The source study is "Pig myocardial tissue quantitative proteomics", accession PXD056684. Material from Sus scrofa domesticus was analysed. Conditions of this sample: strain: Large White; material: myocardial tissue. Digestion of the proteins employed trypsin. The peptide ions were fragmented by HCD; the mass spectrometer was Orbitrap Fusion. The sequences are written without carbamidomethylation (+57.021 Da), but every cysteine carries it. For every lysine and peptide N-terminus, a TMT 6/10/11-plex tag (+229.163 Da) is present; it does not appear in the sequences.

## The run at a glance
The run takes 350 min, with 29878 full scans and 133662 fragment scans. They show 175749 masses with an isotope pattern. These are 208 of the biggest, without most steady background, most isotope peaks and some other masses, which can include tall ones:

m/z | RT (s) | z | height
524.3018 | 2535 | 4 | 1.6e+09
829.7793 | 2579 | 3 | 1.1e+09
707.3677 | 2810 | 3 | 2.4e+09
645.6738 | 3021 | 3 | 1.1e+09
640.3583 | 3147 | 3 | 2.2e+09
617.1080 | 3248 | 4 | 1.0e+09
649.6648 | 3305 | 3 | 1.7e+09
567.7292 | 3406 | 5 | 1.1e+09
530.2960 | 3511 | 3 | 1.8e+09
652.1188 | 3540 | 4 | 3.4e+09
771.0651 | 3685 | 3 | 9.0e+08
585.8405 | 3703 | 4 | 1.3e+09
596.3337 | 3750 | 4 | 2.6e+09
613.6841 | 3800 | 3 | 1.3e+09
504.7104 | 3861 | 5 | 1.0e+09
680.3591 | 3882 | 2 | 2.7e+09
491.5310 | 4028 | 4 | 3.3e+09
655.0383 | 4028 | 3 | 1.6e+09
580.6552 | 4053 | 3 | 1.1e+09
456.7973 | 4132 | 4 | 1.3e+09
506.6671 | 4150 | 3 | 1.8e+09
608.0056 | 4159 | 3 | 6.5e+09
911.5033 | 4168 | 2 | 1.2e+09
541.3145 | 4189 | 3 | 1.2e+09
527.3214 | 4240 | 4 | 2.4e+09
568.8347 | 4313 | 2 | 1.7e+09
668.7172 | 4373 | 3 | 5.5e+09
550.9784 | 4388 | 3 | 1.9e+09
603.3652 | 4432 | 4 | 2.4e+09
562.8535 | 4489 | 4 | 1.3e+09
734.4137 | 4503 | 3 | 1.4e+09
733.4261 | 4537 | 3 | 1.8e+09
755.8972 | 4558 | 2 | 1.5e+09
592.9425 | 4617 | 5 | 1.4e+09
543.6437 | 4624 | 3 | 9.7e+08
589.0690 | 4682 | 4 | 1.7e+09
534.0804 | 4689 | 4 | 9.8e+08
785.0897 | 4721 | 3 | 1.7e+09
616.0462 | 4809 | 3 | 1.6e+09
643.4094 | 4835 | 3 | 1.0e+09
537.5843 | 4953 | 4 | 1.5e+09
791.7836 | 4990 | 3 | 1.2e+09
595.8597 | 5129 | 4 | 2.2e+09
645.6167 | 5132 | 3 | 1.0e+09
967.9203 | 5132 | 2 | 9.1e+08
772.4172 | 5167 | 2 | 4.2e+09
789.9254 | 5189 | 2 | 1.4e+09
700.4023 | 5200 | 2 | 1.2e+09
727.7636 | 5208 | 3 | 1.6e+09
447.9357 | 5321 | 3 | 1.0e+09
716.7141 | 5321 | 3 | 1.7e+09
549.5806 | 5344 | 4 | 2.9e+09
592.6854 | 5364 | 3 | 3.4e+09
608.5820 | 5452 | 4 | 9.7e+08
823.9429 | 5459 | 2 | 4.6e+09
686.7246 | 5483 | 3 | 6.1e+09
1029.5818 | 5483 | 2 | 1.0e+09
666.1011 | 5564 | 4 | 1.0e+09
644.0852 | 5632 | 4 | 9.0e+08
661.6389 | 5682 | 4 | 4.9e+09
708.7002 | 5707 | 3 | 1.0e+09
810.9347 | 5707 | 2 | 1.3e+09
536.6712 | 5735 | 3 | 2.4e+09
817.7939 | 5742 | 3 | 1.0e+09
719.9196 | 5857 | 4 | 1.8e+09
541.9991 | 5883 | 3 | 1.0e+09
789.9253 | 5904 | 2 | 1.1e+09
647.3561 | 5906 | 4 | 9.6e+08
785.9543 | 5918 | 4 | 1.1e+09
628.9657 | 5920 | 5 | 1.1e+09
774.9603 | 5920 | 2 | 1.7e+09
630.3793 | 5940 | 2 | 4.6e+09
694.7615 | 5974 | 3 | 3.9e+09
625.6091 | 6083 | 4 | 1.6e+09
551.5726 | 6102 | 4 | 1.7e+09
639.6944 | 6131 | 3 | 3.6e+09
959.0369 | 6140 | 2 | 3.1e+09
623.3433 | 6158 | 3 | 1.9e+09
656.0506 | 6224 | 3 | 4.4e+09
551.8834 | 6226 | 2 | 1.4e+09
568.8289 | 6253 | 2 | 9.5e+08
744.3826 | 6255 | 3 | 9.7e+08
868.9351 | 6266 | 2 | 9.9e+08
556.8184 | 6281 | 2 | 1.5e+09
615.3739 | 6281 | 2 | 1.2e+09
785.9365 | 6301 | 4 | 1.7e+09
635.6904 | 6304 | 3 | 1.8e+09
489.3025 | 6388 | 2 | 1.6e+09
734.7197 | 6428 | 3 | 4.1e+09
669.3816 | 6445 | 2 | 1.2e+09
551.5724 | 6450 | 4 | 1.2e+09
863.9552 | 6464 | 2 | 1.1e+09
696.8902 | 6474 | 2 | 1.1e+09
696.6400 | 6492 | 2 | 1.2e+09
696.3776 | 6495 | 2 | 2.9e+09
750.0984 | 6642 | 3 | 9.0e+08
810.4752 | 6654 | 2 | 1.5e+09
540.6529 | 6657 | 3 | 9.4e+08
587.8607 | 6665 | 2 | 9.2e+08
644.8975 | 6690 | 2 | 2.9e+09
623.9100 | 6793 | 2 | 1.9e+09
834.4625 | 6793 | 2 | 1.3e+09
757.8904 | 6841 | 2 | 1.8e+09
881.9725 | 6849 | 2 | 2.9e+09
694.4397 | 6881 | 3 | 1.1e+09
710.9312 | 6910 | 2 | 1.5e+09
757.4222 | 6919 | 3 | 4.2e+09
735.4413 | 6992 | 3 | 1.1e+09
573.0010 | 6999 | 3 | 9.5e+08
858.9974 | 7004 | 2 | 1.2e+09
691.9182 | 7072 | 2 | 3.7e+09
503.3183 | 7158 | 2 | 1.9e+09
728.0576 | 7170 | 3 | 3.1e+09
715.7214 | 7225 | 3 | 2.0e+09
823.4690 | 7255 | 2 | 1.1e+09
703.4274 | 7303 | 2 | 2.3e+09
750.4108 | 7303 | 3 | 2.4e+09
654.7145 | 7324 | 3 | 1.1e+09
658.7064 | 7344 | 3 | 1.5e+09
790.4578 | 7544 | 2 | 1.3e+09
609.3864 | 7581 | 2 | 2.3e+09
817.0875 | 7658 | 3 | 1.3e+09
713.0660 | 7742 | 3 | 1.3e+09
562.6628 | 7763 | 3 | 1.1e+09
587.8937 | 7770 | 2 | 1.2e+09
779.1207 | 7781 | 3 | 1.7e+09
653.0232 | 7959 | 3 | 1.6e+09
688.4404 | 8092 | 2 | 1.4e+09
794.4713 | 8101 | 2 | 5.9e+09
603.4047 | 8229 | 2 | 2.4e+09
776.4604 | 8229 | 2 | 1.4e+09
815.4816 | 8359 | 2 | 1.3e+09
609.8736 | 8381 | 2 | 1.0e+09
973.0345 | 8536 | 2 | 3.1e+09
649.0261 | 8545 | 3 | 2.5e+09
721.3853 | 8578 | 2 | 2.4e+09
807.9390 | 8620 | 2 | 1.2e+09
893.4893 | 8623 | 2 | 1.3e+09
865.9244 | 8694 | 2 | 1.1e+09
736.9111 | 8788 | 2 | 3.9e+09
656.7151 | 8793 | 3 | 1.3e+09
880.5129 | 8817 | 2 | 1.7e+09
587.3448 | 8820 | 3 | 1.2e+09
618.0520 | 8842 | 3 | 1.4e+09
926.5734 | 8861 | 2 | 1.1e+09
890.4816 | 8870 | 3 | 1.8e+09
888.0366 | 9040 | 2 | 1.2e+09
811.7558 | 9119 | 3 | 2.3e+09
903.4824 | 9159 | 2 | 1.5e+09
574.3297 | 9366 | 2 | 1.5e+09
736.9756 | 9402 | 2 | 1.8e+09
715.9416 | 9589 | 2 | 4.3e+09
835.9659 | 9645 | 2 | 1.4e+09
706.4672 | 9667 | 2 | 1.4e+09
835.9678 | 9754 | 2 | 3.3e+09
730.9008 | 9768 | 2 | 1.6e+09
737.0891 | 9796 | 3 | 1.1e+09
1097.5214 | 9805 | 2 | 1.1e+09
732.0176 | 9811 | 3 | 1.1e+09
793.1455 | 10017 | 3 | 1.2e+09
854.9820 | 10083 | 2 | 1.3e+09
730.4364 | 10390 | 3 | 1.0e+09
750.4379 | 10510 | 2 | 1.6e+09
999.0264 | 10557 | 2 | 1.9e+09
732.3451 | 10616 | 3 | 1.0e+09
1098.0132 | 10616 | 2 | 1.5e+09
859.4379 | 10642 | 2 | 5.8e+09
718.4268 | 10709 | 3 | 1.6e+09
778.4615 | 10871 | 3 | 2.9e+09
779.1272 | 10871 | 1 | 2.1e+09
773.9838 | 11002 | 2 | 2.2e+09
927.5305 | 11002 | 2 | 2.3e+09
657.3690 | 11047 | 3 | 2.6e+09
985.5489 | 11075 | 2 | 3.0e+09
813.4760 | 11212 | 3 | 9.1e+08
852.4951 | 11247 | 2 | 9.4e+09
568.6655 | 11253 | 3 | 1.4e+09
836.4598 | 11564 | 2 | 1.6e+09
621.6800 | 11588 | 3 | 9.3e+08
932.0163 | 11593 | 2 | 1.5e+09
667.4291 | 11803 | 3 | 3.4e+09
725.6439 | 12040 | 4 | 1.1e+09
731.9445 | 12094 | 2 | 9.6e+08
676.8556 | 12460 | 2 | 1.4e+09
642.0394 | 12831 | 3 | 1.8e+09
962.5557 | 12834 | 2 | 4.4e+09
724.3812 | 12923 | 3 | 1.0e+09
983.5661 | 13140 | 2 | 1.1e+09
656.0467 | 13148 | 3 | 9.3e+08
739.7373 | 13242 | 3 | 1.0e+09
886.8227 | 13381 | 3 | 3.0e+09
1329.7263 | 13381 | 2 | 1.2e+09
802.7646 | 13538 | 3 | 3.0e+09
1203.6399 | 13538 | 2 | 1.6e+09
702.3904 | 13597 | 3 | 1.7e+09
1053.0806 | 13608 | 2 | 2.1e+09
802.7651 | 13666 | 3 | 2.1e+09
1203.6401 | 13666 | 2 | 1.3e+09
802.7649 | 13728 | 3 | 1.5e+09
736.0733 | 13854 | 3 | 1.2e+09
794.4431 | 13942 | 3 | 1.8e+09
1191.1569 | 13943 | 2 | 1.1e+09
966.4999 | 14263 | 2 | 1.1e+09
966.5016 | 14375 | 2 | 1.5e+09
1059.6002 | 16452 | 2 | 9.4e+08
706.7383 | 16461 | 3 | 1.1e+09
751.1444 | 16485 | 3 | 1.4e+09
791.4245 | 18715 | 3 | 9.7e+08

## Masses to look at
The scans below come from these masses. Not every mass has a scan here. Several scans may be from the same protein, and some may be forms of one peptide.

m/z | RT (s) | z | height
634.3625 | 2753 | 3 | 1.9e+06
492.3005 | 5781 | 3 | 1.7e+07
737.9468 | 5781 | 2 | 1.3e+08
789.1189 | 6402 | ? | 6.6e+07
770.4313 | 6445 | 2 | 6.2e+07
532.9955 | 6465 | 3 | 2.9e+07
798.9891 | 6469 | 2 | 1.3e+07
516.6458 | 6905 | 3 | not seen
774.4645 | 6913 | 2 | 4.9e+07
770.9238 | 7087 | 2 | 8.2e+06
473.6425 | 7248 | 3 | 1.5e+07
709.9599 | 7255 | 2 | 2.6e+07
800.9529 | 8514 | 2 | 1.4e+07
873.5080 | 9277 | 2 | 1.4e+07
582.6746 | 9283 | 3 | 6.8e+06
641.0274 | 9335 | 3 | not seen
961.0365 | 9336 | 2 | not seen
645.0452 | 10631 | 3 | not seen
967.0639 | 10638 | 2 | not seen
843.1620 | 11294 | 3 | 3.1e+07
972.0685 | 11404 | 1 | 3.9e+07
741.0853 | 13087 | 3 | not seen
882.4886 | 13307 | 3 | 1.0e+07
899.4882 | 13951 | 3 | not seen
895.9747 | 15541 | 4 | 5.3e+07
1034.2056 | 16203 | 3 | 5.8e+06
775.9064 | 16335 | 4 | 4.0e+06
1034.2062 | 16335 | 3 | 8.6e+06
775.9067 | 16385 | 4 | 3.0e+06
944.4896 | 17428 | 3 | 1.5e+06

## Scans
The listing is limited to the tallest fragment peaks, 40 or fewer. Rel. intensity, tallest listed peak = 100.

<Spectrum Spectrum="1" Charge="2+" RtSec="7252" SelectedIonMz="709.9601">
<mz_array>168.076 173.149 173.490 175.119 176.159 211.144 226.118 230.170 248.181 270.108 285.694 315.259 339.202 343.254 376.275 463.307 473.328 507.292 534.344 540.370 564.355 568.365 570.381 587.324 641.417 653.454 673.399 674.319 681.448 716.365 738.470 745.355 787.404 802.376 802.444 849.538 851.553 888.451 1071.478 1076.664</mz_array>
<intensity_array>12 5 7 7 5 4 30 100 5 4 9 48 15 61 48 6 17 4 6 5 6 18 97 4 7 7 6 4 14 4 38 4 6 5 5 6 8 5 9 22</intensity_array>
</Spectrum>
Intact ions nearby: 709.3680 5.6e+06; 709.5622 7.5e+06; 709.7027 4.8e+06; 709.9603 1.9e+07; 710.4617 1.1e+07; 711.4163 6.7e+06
Peaks accounted for: internal LP at 211.144 | internal PQ at 226.118 | whole tag at 230.170 | a(1) at 315.259 | internal PQL at 339.202 | b(1) at 343.254 | y(1) at 376.275 | y(2) at 473.328 | internal PQLPA at 507.292 | a(3) at 540.370 | b(3) at 568.365 | y(3) at 570.381 | y(4) at 641.417 | a(4) at 653.454 | b(4) at 681.448 | y(5) at 738.470 | b(6) at 849.538 | y(6) at 851.553 | y(8) at 1076.664
Top hit: IPQLPAPPK (firm)

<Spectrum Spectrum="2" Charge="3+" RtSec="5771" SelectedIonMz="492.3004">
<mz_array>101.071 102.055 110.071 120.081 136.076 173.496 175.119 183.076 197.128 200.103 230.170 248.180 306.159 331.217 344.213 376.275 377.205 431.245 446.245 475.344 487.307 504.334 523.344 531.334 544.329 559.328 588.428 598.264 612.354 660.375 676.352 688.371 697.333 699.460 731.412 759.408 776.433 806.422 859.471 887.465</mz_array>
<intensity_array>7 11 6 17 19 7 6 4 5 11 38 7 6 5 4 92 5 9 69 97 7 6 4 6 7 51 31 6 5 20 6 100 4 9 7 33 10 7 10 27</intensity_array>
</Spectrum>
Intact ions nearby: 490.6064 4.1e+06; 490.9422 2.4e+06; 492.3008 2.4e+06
Peaks accounted for: Imm-Q at 101.071 | Imm-E at 102.055 | internal AQ at 200.103 | whole tag at 230.170 | b(1) at 331.217 | y(1) at 376.275 | b(2) at 446.245 | y(2) at 475.344 | a(3) at 531.334 | b(3) at 559.328 | y(3) at 588.428 | a(4) at 660.375 | b(4) at 688.371 | y(4)-NH3 at 699.460 | a(5) at 731.412 | b(5) at 759.408 | a(6) at 859.471 | b(6) at 887.465
Top hit: TDLEAQIVK (firm)

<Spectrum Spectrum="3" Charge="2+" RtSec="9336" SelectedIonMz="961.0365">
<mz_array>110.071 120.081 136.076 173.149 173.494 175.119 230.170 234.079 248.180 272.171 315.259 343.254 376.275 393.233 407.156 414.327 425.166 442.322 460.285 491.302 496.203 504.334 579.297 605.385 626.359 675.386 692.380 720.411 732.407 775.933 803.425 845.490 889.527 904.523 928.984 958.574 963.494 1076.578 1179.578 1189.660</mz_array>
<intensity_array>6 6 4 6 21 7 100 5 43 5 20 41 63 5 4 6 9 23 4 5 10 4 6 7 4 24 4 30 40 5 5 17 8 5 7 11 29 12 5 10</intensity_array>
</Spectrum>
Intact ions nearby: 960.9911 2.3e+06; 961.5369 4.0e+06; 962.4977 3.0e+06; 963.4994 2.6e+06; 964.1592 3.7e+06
Peaks accounted for: Imm-Y at 136.076 | whole tag at 230.170 | a(1) at 315.259 | b(1) at 343.254 | y(1) at 376.275 | internal YDQ at 407.156 | a(2) at 414.327 | b(2) at 442.322 | y(2) at 491.302 | b(3) at 605.385 | y(4) at 675.386 | b(4) at 720.411 | y(5) at 732.407 | y(6) at 845.490 | y(7) at 958.574 | b(6) at 963.494 | b(7) at 1076.578 | b(8) at 1189.660
Top hit: LVYDQDLLGPSDK (firm)

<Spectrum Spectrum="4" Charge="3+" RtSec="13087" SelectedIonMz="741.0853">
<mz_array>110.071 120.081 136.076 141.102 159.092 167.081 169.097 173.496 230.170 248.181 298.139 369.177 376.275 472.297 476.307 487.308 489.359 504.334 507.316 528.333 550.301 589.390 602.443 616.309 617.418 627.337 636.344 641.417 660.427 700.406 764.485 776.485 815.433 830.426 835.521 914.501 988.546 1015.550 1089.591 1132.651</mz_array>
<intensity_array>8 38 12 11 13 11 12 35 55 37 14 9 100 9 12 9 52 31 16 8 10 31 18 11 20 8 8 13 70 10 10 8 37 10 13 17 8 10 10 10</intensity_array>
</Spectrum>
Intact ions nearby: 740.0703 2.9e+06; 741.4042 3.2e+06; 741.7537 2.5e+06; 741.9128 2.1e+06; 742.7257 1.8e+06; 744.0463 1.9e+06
Peaks accounted for: Imm-F at 120.081 | internal AP-CO at 141.102 | internal AP at 169.097 | whole tag at 230.170 | internal PAE at 298.139 | internal PAEA at 369.177 | y(1) at 376.275 | b(2) at 476.307 | y(2)-NH3 at 487.308 | y(2) at 504.334 | b(3) at 589.390 | y(3) at 617.418 | b(4) at 660.427 | y(4) at 764.485 | y(5) at 835.521 | y(15)-NH3^2 at 914.501 | b(7) at 988.546 | b(8) at 1089.591 | y(8) at 1132.651
Top hit: FVLAPCATPAEAFIQK (firm)
Likely co-fragmented peptide: LELDDVTSNM[Oxidation]EQIIK, charge 3, m/z 741.40; its peaks: b(2) at 472.297 | y(2) at 489.359 | y(3) at 602.443 | b(4) at 700.406 | b(5) at 815.433 | b(7) at 1015.550

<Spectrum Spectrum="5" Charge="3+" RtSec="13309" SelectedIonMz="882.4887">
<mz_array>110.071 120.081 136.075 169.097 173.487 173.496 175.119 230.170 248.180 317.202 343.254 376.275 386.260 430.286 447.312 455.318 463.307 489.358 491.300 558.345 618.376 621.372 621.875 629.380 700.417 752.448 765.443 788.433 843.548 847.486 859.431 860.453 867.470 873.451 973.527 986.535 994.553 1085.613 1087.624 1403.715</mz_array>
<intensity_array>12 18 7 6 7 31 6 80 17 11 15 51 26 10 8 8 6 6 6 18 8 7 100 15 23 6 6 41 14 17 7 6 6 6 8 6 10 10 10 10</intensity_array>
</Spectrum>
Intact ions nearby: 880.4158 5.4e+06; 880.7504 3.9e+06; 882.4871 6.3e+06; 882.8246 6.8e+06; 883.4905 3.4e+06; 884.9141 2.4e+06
Peaks accounted for: Imm-F at 120.081 | internal PA at 169.097 | whole tag at 230.170 | b(1) at 317.202 | y(1) at 376.275 | b(2) at 430.286 | internal PK at 455.318 | y(2) at 491.300 | b(3) at 558.345 | y(7)^2 at 621.875 | b(4) at 629.380 | b(5) at 700.417 | internal PKPAE at 752.448 | y(5) at 788.433 | b(6) at 847.486 | internal PKPAED at 867.470 | y(12)^2 at 973.527 | b(7) at 994.553 | b(10) at 1403.715
Top hit: SIQAAFFFFDPKPAEDK (firm)

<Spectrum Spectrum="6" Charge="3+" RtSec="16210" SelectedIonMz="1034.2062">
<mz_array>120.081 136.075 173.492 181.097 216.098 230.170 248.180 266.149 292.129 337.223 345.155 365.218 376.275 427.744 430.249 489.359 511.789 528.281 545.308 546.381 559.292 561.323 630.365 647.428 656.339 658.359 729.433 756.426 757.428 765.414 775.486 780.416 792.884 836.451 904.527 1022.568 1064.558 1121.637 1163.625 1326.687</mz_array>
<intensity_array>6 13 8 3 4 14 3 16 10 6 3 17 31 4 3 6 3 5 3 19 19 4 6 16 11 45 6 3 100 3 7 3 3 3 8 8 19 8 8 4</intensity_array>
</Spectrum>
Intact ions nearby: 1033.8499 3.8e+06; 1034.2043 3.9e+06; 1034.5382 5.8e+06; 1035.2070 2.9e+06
Peaks accounted for: Imm-F at 120.081 | Imm-Y at 136.075 | internal SQ at 216.098 | whole tag at 230.170 | internal PPA at 266.149 | internal YQ at 292.129 | internal VPPA at 365.218 | y(1) at 376.275 | b(2) at 430.249 | y(2) at 489.359 | internal PPAVY at 528.281 | y(3) at 546.381 | b(3) at 559.292 | a(4) at 630.365 | y(4) at 647.428 | internal PPAVYQ at 656.339 | b(4) at 658.359 | a(5) at 729.433 | b(5) at 757.428 | y(5) at 775.486 | y(6) at 904.527 | b(8) at 1022.568 | y(7) at 1064.558 | b(9) at 1121.637 | y(8) at 1163.625 | y(9) at 1326.687
Top hit: AEEVVPPAVYQFSQYVCEQTGLK (firm)

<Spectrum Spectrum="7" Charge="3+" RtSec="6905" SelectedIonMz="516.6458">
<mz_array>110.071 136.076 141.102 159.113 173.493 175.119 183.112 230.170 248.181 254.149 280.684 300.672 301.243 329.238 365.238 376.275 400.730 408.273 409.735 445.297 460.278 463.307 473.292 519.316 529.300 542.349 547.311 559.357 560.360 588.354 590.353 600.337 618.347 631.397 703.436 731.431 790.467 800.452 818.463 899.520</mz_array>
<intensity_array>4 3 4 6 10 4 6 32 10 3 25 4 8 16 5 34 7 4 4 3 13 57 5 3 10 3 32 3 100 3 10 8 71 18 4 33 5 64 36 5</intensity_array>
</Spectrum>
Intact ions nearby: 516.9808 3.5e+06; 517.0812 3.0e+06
Peaks accounted for: whole tag at 230.170 | y(3)^2 at 280.684 | a(1) at 301.243 | b(1) at 329.238 | y(1) at 376.275 | y(2)-H2O at 445.297 | b(2) at 460.278 | y(2) at 463.307 | a(3) at 519.316 | b(3)-H2O at 529.300 | y(3)-H2O at 542.349 | b(3) at 547.311 | y(3) at 560.360 | a(4) at 590.353 | b(4)-H2O at 600.337 | b(4) at 618.347 | y(4) at 631.397 | a(5) at 703.436 | b(5) at 731.431 | a(6) at 790.467 | b(6)-H2O at 800.452 | b(6) at 818.463 | b(7)-H2O at 899.520
Top hit: VMSALSVAPSK (firm)

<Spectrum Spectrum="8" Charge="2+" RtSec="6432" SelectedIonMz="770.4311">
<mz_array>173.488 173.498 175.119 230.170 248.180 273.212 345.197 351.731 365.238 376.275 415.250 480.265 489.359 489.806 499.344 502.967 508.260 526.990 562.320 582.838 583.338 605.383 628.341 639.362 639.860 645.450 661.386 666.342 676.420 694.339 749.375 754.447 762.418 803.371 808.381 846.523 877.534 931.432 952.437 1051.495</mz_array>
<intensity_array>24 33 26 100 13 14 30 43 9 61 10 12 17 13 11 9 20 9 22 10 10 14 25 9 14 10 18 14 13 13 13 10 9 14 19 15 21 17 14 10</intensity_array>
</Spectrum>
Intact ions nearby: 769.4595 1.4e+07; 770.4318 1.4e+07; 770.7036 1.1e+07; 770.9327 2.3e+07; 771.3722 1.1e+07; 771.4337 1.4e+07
Peaks accounted for: whole tag at 230.170 | b(1) at 345.197 | y(1) at 376.275 | y(6)-NH3^2 at 415.250 | a(2) at 480.265 | y(2) at 489.359 | b(2) at 508.260 | y(4) at 645.450 | a(3) at 666.342 | b(3) at 694.339 | b(4) at 808.381 | y(6) at 846.523 | b(6) at 952.437 | b(7) at 1051.495
Top hit: DYWNSGVIK (firm)

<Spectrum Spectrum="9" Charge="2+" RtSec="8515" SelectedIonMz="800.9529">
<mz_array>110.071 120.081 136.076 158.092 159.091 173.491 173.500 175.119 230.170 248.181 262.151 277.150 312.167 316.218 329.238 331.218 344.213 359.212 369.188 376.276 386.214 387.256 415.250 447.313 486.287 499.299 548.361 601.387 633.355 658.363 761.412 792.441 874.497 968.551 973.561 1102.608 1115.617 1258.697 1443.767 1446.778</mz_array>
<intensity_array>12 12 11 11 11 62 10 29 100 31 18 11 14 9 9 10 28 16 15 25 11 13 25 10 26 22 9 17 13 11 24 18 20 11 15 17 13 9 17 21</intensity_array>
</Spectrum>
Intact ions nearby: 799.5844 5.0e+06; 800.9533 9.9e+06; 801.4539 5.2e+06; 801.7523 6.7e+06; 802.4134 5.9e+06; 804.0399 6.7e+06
Peaks accounted for: Imm-F at 120.081 | y(1)-NH3 at 158.092 | y(1) at 175.119 | whole tag at 230.170 | y(3)-NH3 at 312.167 | a(1) at 316.218 | b(1) at 344.213 | y(4)-NH3 at 369.188 | y(4) at 386.214 | a(2) at 387.256 | b(2) at 415.250 | b(3) at 486.287 | y(5) at 499.299 | b(4) at 633.355 | b(5) at 761.412 | p-NH3^2 at 792.441 | b(6) at 874.497 | y(9) at 968.551 | b(7) at 973.561 | b(8) at 1102.608 | y(10) at 1115.617
Top hit: NAAFQLVELGPGR (firm)

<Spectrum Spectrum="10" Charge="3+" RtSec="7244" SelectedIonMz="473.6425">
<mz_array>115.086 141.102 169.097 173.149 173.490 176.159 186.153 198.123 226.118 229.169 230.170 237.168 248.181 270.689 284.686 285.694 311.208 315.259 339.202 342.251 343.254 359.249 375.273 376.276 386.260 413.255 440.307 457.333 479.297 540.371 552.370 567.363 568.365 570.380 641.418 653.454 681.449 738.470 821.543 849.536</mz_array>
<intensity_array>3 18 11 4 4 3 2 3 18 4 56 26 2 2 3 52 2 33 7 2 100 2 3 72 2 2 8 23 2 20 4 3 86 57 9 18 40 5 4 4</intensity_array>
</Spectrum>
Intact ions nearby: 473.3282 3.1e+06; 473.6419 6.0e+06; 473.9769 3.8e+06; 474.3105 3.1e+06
Same neutral mass as scan 1, at another charge and at about the same time. Recurring here: scan 1's b(1), b(3), b(4), b(6), y(1), y(3), y(4) and y(5).
Peaks accounted for: internal PA-CO at 141.102 | internal PA at 169.097 | internal PQ-CO at 198.123 | internal PQ at 226.118 | whole tag at 230.170 | y(2)^2 at 237.168 | y(3)^2 at 285.694 | a(1) at 315.259 | internal PQL at 339.202 | b(1) at 343.254 | y(1)-NH3 at 359.249 | y(1) at 376.276 | b(2) at 440.307 | a(3) at 540.371 | y(3)-H2O at 552.370 | b(3) at 568.365 | y(3) at 570.380 | y(4) at 641.418 | a(4) at 653.454 | b(4) at 681.449 | y(5) at 738.470 | a(6) at 821.543 | b(6) at 849.536
Top hit: IPQLPAPPK (firm)

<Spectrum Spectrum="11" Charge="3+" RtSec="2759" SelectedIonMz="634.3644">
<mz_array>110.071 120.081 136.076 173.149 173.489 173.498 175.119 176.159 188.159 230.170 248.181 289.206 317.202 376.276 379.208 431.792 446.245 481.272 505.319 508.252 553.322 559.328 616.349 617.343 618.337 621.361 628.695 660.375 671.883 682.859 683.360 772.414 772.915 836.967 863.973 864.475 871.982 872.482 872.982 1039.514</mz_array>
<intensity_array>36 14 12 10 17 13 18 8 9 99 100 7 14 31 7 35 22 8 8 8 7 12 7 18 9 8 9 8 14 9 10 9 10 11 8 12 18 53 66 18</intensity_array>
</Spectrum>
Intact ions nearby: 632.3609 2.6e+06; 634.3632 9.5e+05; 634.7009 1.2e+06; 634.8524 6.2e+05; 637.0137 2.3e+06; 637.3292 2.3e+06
Peaks accounted for: Imm-Y at 136.076 | whole tag at 230.170 | a(1) at 289.206 | b(1) at 317.202 | y(1) at 376.276 | y(3)^2 at 431.792 | b(2) at 446.245 | b(3) at 559.328 | y(6)^2 at 621.361 | p-NH3^3 at 628.695 | b(4) at 660.375 | y(7)^2 at 671.883 | b(7) at 1039.514
Top hit: SEITYTDEKK (firm)

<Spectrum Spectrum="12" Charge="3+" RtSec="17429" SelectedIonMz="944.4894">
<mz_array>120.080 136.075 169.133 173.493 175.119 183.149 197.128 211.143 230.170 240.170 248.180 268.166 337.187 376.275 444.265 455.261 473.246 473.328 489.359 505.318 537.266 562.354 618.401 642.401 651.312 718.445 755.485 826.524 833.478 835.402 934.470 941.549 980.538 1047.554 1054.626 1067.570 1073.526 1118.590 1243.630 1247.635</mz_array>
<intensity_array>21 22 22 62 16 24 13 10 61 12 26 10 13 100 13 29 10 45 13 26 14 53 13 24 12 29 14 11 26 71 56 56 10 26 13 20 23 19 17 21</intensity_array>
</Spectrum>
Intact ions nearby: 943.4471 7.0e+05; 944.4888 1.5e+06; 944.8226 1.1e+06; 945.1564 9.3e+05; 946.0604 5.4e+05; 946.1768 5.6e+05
Peaks accounted for: Imm-F at 120.080 | Imm-Y at 136.075 | internal PV-CO at 169.133 | internal PV at 197.128 | whole tag at 230.170 | y(1) at 376.275 | b(2) at 444.265 | y(2) at 562.354 | y(4) at 718.445 | y(5) at 833.478 | b(5) at 835.402 | b(6) at 934.470 | y(6) at 980.538 | b(7) at 1047.554 | y(7) at 1067.570 | b(8) at 1118.590 | b(9) at 1247.635
Top hit: VDFEDVIAEPVGTYSFDGVWK (firm)

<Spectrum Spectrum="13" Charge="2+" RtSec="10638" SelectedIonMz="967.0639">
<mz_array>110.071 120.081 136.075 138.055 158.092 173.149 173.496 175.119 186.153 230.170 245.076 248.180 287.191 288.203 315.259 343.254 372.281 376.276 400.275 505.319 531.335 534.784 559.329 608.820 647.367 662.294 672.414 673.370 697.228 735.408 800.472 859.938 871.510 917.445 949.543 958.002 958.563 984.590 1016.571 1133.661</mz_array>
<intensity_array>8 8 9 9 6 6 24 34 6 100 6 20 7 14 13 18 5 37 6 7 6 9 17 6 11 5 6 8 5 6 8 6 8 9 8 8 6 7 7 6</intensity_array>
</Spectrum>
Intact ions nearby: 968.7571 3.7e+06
Peaks accounted for: whole tag at 230.170 | a(1) at 315.259 | b(1) at 343.254 | y(1) at 376.276 | y(2) at 505.319 | a(3) at 531.335 | b(3) at 559.329 | b(4) at 672.414 | y(4) at 735.408 | b(5) at 800.472 | b(6) at 871.510 | y(6) at 949.543 | p-NH3^2 at 958.563 | b(7) at 984.590 | y(8) at 1133.661
Top hit: LSEIQALTLTEEK (firm)

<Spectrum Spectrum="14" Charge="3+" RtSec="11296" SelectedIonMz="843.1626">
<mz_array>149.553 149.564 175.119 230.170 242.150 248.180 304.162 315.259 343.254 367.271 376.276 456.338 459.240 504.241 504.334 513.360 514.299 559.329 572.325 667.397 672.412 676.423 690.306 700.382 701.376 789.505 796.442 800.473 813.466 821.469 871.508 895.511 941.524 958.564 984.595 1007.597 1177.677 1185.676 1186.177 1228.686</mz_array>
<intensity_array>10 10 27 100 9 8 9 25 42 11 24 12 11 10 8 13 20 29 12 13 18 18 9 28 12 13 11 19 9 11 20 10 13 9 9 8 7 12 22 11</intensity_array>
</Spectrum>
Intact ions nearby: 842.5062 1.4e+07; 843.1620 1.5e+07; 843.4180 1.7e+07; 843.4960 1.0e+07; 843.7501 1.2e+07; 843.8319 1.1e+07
Relative to scan 13, the neutral mass is about 594.35 Da heavier. Recurring here: that scan's b(1), b(3), b(4), b(5), b(6) and b(7).
Peaks accounted for: y(1) at 175.119 | whole tag at 230.170 | y(2) at 304.162 | a(1) at 315.259 | b(1) at 343.254 | y(4) at 514.299 | b(3) at 559.329 | b(4) at 672.412 | b(5) at 800.473 | b(6) at 871.508 | b(7) at 984.595 | b(14)^2 at 1007.597
Top hit: LSEIQALTLTEEKVPLER (firm)
Likely co-fragmented peptide: ILGYIVEYQK, charge 2, m/z 842.51; its peaks: y(1) at 376.276 | b(2) at 456.338 | y(2) at 504.334 | b(3) at 513.360 | y(3) at 667.397 | b(4) at 676.423 | b(5) at 789.505 | y(4) at 796.442 | y(5) at 895.511 | y(8) at 1228.686

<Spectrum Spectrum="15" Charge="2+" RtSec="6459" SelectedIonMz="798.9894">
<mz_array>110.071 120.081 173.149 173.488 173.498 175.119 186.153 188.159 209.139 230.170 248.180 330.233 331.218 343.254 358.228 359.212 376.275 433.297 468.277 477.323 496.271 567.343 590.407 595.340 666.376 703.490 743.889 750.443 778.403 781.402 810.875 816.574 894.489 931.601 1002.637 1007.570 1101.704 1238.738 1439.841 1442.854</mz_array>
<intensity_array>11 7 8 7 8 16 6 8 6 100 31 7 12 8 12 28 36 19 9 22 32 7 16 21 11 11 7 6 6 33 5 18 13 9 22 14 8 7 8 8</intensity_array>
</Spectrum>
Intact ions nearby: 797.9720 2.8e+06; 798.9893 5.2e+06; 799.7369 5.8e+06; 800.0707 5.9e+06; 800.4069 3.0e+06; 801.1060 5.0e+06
Peaks accounted for: Imm-H at 110.071 | whole tag at 230.170 | a(1) at 331.218 | b(1) at 359.212 | y(1) at 376.275 | a(2) at 468.277 | y(2) at 477.323 | b(2) at 496.271 | a(3) at 567.343 | y(3) at 590.407 | b(3) at 595.340 | b(4) at 666.376 | y(4) at 703.490 | b(5) at 781.402 | y(5) at 816.574 | b(6) at 894.489 | y(6) at 931.601 | y(7) at 1002.637 | b(7) at 1007.570 | y(8) at 1101.704
Top hit: EHVADLLLTK (firm)

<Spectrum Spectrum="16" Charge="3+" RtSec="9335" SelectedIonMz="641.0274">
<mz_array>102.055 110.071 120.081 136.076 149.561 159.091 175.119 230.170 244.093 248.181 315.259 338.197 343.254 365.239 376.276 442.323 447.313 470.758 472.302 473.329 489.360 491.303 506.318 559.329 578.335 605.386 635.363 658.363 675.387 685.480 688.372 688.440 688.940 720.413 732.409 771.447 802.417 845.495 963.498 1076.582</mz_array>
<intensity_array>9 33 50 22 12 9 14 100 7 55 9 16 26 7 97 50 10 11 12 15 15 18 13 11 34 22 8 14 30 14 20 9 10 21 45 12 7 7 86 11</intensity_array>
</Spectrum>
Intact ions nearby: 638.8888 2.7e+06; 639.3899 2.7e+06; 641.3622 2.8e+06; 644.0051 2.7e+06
Same neutral mass as scan 3, at another charge and at about the same time. The peaks in common include scan 3's b(4), b(6), b(7), y(1), y(2), y(4), y(5) and y(6).
Peaks accounted for: Imm-Y at 136.076 | whole tag at 230.170 | internal DQ at 244.093 | a(1) at 315.259 | y(4)^2 at 338.197 | b(1) at 343.254 | y(1) at 376.276 | b(2) at 442.323 | y(2) at 491.303 | y(3) at 578.335 | b(3) at 605.386 | y(4)-NH3 at 658.363 | y(4) at 675.387 | b(4) at 720.413 | y(5) at 732.409 | y(6) at 845.495 | b(6) at 963.498 | b(7) at 1076.582
Top hit: LVYDQDLLGPSDK (firm)

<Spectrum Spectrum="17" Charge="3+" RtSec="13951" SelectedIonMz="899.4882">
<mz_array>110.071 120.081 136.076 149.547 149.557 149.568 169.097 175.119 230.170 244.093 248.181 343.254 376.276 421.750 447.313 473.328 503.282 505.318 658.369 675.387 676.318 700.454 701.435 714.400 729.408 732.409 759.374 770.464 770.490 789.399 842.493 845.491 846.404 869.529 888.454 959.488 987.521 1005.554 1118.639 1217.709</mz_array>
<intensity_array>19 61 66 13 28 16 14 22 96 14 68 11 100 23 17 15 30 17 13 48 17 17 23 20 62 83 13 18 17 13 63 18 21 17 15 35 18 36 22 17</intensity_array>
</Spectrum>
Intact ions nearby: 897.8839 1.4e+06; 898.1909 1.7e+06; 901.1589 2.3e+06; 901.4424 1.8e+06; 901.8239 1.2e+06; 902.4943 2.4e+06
Relative to scan 16, this peptide measures about 775.38 Da heavier. Recurring here: scan 16's y(1), y(4), y(5) and y(6). Shifted by that mass: scan 16's b(1) to 1118.639 (b(10) here), b(2) to 1217.709 (b(11) here).
Peaks accounted for: Imm-Y at 136.076 | whole tag at 230.170 | internal DQ at 244.093 | y(1) at 376.276 | b(6) at 658.369 | y(4) at 675.387 | y(5)-H2O at 714.400 | b(7) at 729.408 | y(5) at 732.409 | b(8) at 842.493 | y(6) at 845.491 | b(9) at 1005.554 | b(10) at 1118.639 | b(11) at 1217.709
Top hit: GSVAGGAIYLVYDQDLLGPSDK (good)

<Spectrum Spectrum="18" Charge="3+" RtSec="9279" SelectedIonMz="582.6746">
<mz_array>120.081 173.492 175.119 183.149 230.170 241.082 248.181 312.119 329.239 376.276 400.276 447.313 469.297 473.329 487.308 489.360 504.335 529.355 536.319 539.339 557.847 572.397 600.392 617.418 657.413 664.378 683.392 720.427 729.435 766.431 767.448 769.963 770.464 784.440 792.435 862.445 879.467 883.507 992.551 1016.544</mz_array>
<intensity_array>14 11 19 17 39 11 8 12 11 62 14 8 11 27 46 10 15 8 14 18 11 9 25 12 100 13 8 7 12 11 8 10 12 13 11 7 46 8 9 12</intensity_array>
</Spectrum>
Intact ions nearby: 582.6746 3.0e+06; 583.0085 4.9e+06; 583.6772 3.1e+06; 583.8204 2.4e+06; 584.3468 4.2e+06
Peaks accounted for: Imm-F at 120.081 | y(1) at 175.119 | whole tag at 230.170 | b(1) at 329.239 | b(2) at 400.276 | b(3)-H2O at 469.297 | b(3) at 487.308 | y(4) at 536.319 | a(4) at 572.397 | b(4) at 600.392 | b(5) at 657.413 | y(5) at 664.378 | y(6) at 792.435 | y(7)-NH3 at 862.445 | y(7) at 879.467 | y(8) at 992.551
Top hit: VASLGPISQQTFLR (firm)

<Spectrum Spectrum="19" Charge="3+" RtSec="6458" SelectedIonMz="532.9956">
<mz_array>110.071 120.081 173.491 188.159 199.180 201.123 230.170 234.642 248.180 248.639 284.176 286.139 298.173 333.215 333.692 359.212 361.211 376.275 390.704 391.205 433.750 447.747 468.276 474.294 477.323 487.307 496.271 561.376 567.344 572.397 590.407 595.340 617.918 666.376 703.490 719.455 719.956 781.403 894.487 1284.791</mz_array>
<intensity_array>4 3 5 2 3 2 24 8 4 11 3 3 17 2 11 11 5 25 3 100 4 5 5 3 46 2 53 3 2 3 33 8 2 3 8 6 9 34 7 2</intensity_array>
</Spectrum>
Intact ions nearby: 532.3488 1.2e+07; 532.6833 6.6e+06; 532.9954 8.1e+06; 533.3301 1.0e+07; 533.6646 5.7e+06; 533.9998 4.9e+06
The same neutral mass as scan 15, at another charge and at about the same time. The peaks in common include that scan's b(3), b(4), b(5), b(6), y(1), y(2), y(3) and y(4).
Peaks accounted for: Imm-H at 110.071 | whole tag at 230.170 | b(2)^2 at 248.639 | internal VAD at 286.139 | b(3)^2 at 298.173 | b(4)^2 at 333.692 | b(1) at 359.212 | y(1) at 376.275 | b(5)^2 at 391.205 | b(6)^2 at 447.747 | a(2) at 468.276 | y(2) at 477.323 | b(2) at 496.271 | a(3) at 567.344 | y(3)-H2O at 572.397 | y(3) at 590.407 | b(3) at 595.340 | b(4) at 666.376 | y(4) at 703.490 | b(5) at 781.403 | b(6) at 894.487
Top hit: EHVADLLLTK (firm)

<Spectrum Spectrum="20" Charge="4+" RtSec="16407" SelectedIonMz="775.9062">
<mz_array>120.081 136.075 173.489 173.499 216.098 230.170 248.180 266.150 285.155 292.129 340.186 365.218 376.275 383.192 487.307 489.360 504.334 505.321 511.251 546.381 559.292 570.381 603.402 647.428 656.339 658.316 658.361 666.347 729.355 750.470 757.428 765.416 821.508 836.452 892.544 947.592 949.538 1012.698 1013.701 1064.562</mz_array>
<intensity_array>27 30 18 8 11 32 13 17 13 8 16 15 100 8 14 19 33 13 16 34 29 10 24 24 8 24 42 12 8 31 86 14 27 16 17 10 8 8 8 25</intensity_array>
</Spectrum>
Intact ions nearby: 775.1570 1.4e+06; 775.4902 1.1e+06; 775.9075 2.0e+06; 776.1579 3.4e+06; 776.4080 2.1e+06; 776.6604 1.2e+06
Same neutral mass as scan 6, in a different charge state, but 3 min later. Shared peaks include that scan's b(3), b(4), b(5), y(1), y(2), y(3), y(4) and y(7).
Peaks accounted for: Imm-F at 120.081 | Imm-Y at 136.075 | internal SQ at 216.098 | whole tag at 230.170 | internal PPA at 266.150 | internal YQ at 292.129 | internal VPPA at 365.218 | y(1) at 376.275 | y(2) at 489.360 | y(3) at 546.381 | b(3) at 559.292 | y(4) at 647.428 | internal PPAVYQ at 656.339 | b(4) at 658.361 | b(5) at 757.428 | y(7) at 1064.562
Top hit: AEEVVPPAVYQFSQYVCEQTGLK (good)

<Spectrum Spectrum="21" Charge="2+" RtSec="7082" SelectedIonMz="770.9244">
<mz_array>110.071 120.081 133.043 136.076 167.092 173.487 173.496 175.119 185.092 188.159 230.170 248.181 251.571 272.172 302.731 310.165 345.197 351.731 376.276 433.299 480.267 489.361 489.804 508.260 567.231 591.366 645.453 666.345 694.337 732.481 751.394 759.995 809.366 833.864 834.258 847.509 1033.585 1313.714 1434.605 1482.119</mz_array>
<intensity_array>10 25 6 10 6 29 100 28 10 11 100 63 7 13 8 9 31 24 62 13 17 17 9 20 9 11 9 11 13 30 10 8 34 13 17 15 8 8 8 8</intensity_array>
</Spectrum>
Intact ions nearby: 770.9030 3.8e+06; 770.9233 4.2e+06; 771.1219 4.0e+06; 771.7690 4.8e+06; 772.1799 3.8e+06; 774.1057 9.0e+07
Relative to scan 8, the neutral mass is about 0.99 Da heavier. Recurring here: scan 8's b(1), b(2), b(3), y(1), y(2) and y(4). Shifted by that mass: that scan's b(4) to 809.366, y(6) to 847.509.
Peaks accounted for: Imm-Y at 136.076 | whole tag at 230.170 | b(1) at 345.197 | y(1) at 376.276 | a(2) at 480.267 | y(2) at 489.361 | b(2) at 508.260 | y(4) at 645.453 | a(3) at 666.345 | b(3) at 694.337 | y(5) at 732.481 | b(4) at 809.366 | y(6) at 847.509 | y(7) at 1033.585
Top hit: DYWN[Deamidated]SGVIK (firm)

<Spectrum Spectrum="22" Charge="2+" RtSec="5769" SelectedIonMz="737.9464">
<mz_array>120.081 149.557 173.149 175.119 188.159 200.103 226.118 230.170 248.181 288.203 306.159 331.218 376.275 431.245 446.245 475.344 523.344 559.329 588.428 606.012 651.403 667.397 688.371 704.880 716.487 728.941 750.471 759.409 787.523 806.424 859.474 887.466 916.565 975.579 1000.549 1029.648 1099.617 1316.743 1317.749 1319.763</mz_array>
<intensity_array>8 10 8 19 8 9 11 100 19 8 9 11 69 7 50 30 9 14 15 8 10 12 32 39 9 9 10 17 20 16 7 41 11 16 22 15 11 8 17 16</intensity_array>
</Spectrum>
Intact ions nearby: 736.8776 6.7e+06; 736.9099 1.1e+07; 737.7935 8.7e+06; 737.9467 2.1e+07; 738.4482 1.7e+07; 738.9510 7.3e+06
Same neutral mass as scan 2, in a different charge state and at about the same time. Recurring here: that scan's b(2), b(3), b(4), b(5), b(6), y(1), y(2) and y(3).
Peaks accounted for: internal AQ at 200.103 | whole tag at 230.170 | b(1) at 331.218 | y(1) at 376.275 | b(2) at 446.245 | y(2) at 475.344 | b(3) at 559.329 | y(3) at 588.428 | b(4) at 688.371 | y(4) at 716.487 | p-H2O^2 at 728.941 | b(5) at 759.409 | y(5) at 787.523 | a(6) at 859.474 | b(6) at 887.466 | y(6) at 916.565 | b(7) at 1000.549 | y(7) at 1029.648 | b(8) at 1099.617
Top hit: TDLEAQIVK (firm)

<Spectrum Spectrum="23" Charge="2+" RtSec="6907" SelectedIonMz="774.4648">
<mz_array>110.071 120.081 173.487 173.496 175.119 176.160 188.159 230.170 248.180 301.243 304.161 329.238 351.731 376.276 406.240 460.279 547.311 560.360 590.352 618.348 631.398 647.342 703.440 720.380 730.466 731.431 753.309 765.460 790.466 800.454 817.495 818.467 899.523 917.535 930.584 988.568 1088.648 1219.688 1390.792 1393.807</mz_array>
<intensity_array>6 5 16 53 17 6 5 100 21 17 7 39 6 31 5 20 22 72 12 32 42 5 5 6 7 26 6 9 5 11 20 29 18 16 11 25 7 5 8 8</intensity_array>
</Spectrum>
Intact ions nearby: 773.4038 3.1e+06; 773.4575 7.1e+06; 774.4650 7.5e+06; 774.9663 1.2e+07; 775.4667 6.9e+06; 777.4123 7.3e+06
Same neutral mass as scan 7, at another charge and at about the same time. The peaks in common include that scan's b(2), b(3), b(4), b(5), b(6), y(1), y(3) and y(4).
Peaks accounted for: whole tag at 230.170 | a(1) at 301.243 | b(1) at 329.238 | y(1) at 376.276 | b(2) at 460.279 | b(3) at 547.311 | y(3) at 560.360 | a(4) at 590.352 | b(4) at 618.348 | y(4) at 631.398 | a(5) at 703.440 | y(5) at 730.466 | b(5) at 731.431 | p-H2O^2 at 765.460 | a(6) at 790.466 | b(6)-H2O at 800.454 | y(6) at 817.495 | b(6) at 818.467 | b(7)-H2O at 899.523 | b(7) at 917.535 | y(7) at 930.584 | b(8) at 988.568 | y(9) at 1088.648 | y(10) at 1219.688
Top hit: VMSALSVAPSK (firm)

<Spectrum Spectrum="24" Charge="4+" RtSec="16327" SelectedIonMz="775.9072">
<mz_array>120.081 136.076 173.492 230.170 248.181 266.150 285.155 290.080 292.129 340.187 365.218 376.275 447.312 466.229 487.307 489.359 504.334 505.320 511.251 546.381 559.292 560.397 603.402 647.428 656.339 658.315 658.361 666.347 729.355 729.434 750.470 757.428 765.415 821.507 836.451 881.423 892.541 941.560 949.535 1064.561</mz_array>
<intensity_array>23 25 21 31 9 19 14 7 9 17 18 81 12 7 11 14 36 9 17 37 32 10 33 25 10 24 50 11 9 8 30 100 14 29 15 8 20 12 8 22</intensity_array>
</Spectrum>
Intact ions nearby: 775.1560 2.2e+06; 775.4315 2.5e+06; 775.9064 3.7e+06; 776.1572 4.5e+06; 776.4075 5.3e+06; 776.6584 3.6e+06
The same neutral mass as scan 6, at another charge, but 2 min later. Recurring here: that scan's b(3), b(4), b(5), y(1), y(2), y(3), y(4) and y(7).
Peaks accounted for: Imm-F at 120.081 | Imm-Y at 136.076 | whole tag at 230.170 | internal PPA at 266.150 | internal CE at 290.080 | internal YQ at 292.129 | internal VPPA at 365.218 | y(1) at 376.275 | y(2) at 489.359 | y(3) at 546.381 | b(3) at 559.292 | y(4) at 647.428 | internal PPAVYQ at 656.339 | b(4) at 658.361 | a(5) at 729.434 | b(5) at 757.428 | y(7) at 1064.561
Top hit: AEEVVPPAVYQFSQYVCEQTGLK (good)

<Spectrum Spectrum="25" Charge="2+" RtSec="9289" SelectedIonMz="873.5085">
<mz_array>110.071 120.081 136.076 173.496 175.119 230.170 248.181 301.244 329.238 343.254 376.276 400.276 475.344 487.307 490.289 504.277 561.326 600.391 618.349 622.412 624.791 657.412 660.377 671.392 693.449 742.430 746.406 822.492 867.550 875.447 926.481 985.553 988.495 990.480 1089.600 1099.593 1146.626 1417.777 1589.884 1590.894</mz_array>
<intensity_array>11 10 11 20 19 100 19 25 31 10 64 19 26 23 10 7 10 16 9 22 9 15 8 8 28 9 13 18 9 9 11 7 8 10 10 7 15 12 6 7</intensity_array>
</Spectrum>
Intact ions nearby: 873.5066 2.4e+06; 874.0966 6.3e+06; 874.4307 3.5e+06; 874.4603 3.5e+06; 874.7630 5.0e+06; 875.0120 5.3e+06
The same neutral mass as scan 18, in a different charge state and at about the same time. Recurring here: scan 18's b(1), b(2), b(3), b(4), b(5) and y(1).
Peaks accounted for: Imm-F at 120.081 | y(1) at 175.119 | whole tag at 230.170 | a(1) at 301.244 | b(1) at 329.238 | b(2) at 400.276 | b(3) at 487.307 | b(4) at 600.391 | b(5) at 657.412 | b(7) at 867.550 | y(9) at 1089.600 | y(10) at 1146.626 | y(13) at 1417.777
Top hit: VASLGPISQQTFLR (firm)
Likely co-fragmented peptide: LM[Oxidation]AGQEDSNGCINYEAFVK, charge 3, m/z 874.10; its peaks: y(1) at 376.276 | y(2) at 475.344 | b(2) at 490.289 | b(3) at 561.326 | b(4) at 618.349 | y(3) at 622.412 | y(4) at 693.449 | b(5) at 746.406 | y(5) at 822.492 | b(6) at 875.447 | y(6) at 985.553 | b(7) at 990.480 | y(7) at 1099.593

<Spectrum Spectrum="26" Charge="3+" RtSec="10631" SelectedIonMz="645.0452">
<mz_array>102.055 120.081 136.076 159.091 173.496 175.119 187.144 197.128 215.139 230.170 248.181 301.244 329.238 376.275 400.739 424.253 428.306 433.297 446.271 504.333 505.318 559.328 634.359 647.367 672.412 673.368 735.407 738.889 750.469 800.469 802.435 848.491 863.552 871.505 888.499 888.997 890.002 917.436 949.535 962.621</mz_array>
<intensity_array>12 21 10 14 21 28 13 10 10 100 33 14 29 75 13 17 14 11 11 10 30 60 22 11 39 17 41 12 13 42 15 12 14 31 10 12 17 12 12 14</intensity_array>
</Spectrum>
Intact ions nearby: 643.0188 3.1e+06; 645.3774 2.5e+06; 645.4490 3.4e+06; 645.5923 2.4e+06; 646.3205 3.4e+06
The same neutral mass as scan 13, in a different charge state and at about the same time. Shared peaks include scan 13's b(3), b(4), b(5), b(6), y(1), y(2), y(4) and y(6).
Peaks accounted for: Imm-E at 102.055 | internal LT-CO at 187.144 | internal LT-H2O at 197.128 | internal LT at 215.139 | whole tag at 230.170 | y(1) at 376.275 | y(2) at 505.318 | b(3) at 559.328 | y(3) at 634.359 | b(4) at 672.412 | y(4) at 735.407 | b(5) at 800.469 | y(5) at 848.491 | b(6) at 871.505 | y(6) at 949.535
Top hit: LSEIQALTLTEEK (firm)

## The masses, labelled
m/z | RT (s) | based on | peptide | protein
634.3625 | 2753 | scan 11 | SEITYTDEKK | ORM1
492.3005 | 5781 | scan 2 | TDLEAQIVK | CAV3
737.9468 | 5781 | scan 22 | TDLEAQIVK | CAV3
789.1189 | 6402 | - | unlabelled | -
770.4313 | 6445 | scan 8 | DYWNSGVIK | MICOS complex subunit MIC13 (A0A8D1J476)
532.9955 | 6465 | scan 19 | EHVADLLLTK | ORM1
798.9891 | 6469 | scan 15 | EHVADLLLTK | ORM1
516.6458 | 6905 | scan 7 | VMSALSVAPSK | MICOS complex subunit MIC13 (A0A8D1J476)
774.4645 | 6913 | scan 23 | VMSALSVAPSK | MICOS complex subunit MIC13 (A0A8D1J476)
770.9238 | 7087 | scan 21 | DYWN[Deamidated]SGVIK | MICOS complex subunit MIC13 (A0A8D1J476)
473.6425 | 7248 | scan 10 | IPQLPAPPK | MICOS complex subunit MIC13 (A0A8D1J476)
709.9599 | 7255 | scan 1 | IPQLPAPPK | MICOS complex subunit MIC13 (A0A8D1J476)
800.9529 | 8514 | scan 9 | NAAFQLVELGPGR | Protein arginine methyltransferase NDUFAF7 (A0A481DL46)
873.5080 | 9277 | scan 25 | VASLGPISQQTFLR | Protein arginine methyltransferase NDUFAF7 (A0A481DL46)
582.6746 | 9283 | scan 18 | VASLGPISQQTFLR | Protein arginine methyltransferase NDUFAF7 (A0A481DL46)
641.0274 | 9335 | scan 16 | LVYDQDLLGPSDK | MICOS complex subunit MIC13 (A0A8D1J476)
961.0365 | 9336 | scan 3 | LVYDQDLLGPSDK | MICOS complex subunit MIC13 (A0A8D1J476)
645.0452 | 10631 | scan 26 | LSEIQALTLTEEK | Protein arginine methyltransferase NDUFAF7 (A0A481DL46)
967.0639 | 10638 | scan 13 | LSEIQALTLTEEK | Protein arginine methyltransferase NDUFAF7 (A0A481DL46)
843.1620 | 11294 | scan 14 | LSEIQALTLTEEKVPLER | Protein arginine methyltransferase NDUFAF7 (A0A481DL46)
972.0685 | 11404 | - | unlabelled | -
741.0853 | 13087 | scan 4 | FVLAPCATPAEAFIQK | Protein arginine methyltransferase NDUFAF7 (A0A481DL46)
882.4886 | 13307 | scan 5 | SIQAAFFFFDPKPAEDK | ORM1
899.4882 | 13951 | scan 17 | GSVAGGAIYLVYDQDLLGPSDK | MICOS complex subunit MIC13 (A0A8D1J476)
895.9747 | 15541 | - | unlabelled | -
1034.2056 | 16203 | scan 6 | AEEVVPPAVYQFSQYVCEQTGLK | MICOS complex subunit MIC13 (A0A8D1J476)
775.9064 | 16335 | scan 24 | AEEVVPPAVYQFSQYVCEQTGLK | MICOS complex subunit MIC13 (A0A8D1J476)
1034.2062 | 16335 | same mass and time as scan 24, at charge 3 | AEEVVPPAVYQFSQYVCEQTGLK | MICOS complex subunit MIC13 (A0A8D1J476)
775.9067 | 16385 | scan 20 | AEEVVPPAVYQFSQYVCEQTGLK | MICOS complex subunit MIC13 (A0A8D1J476)
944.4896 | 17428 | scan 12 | VDFEDVIAEPVGTYSFDGVWK | CAV3

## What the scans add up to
- Scans 1, 3, 6, 7, 8, 10, 16, 17, 20, 21, 23 and 24: 6 peptides of MICOS complex subunit MIC13 (A0A8D1J476). These scans cover residues 15-36, 44-75 and 82-101 of its 118 residues.
- Scans 2, 12 and 22: 2 peptides of Caveolin-3 (CAV3, Q3ZDQ5). These scans cover residues 7-15 and 39-59 of its 151 residues.
- Scans 4, 9, 13, 14, 18, 25 and 26: 5 peptides of Protein arginine methyltransferase NDUFAF7 (A0A481DL46). These scans cover residues 129-141, 175-192, 264-279 and 362-375 of its 455 residues.
- Scans 5, 11, 15 and 19: 3 peptides of Orosomucoid 1 (ORM1, A0A8D1M5U1). These scans cover residues 61-77, 114-123 and 171-180 of its 216 residues.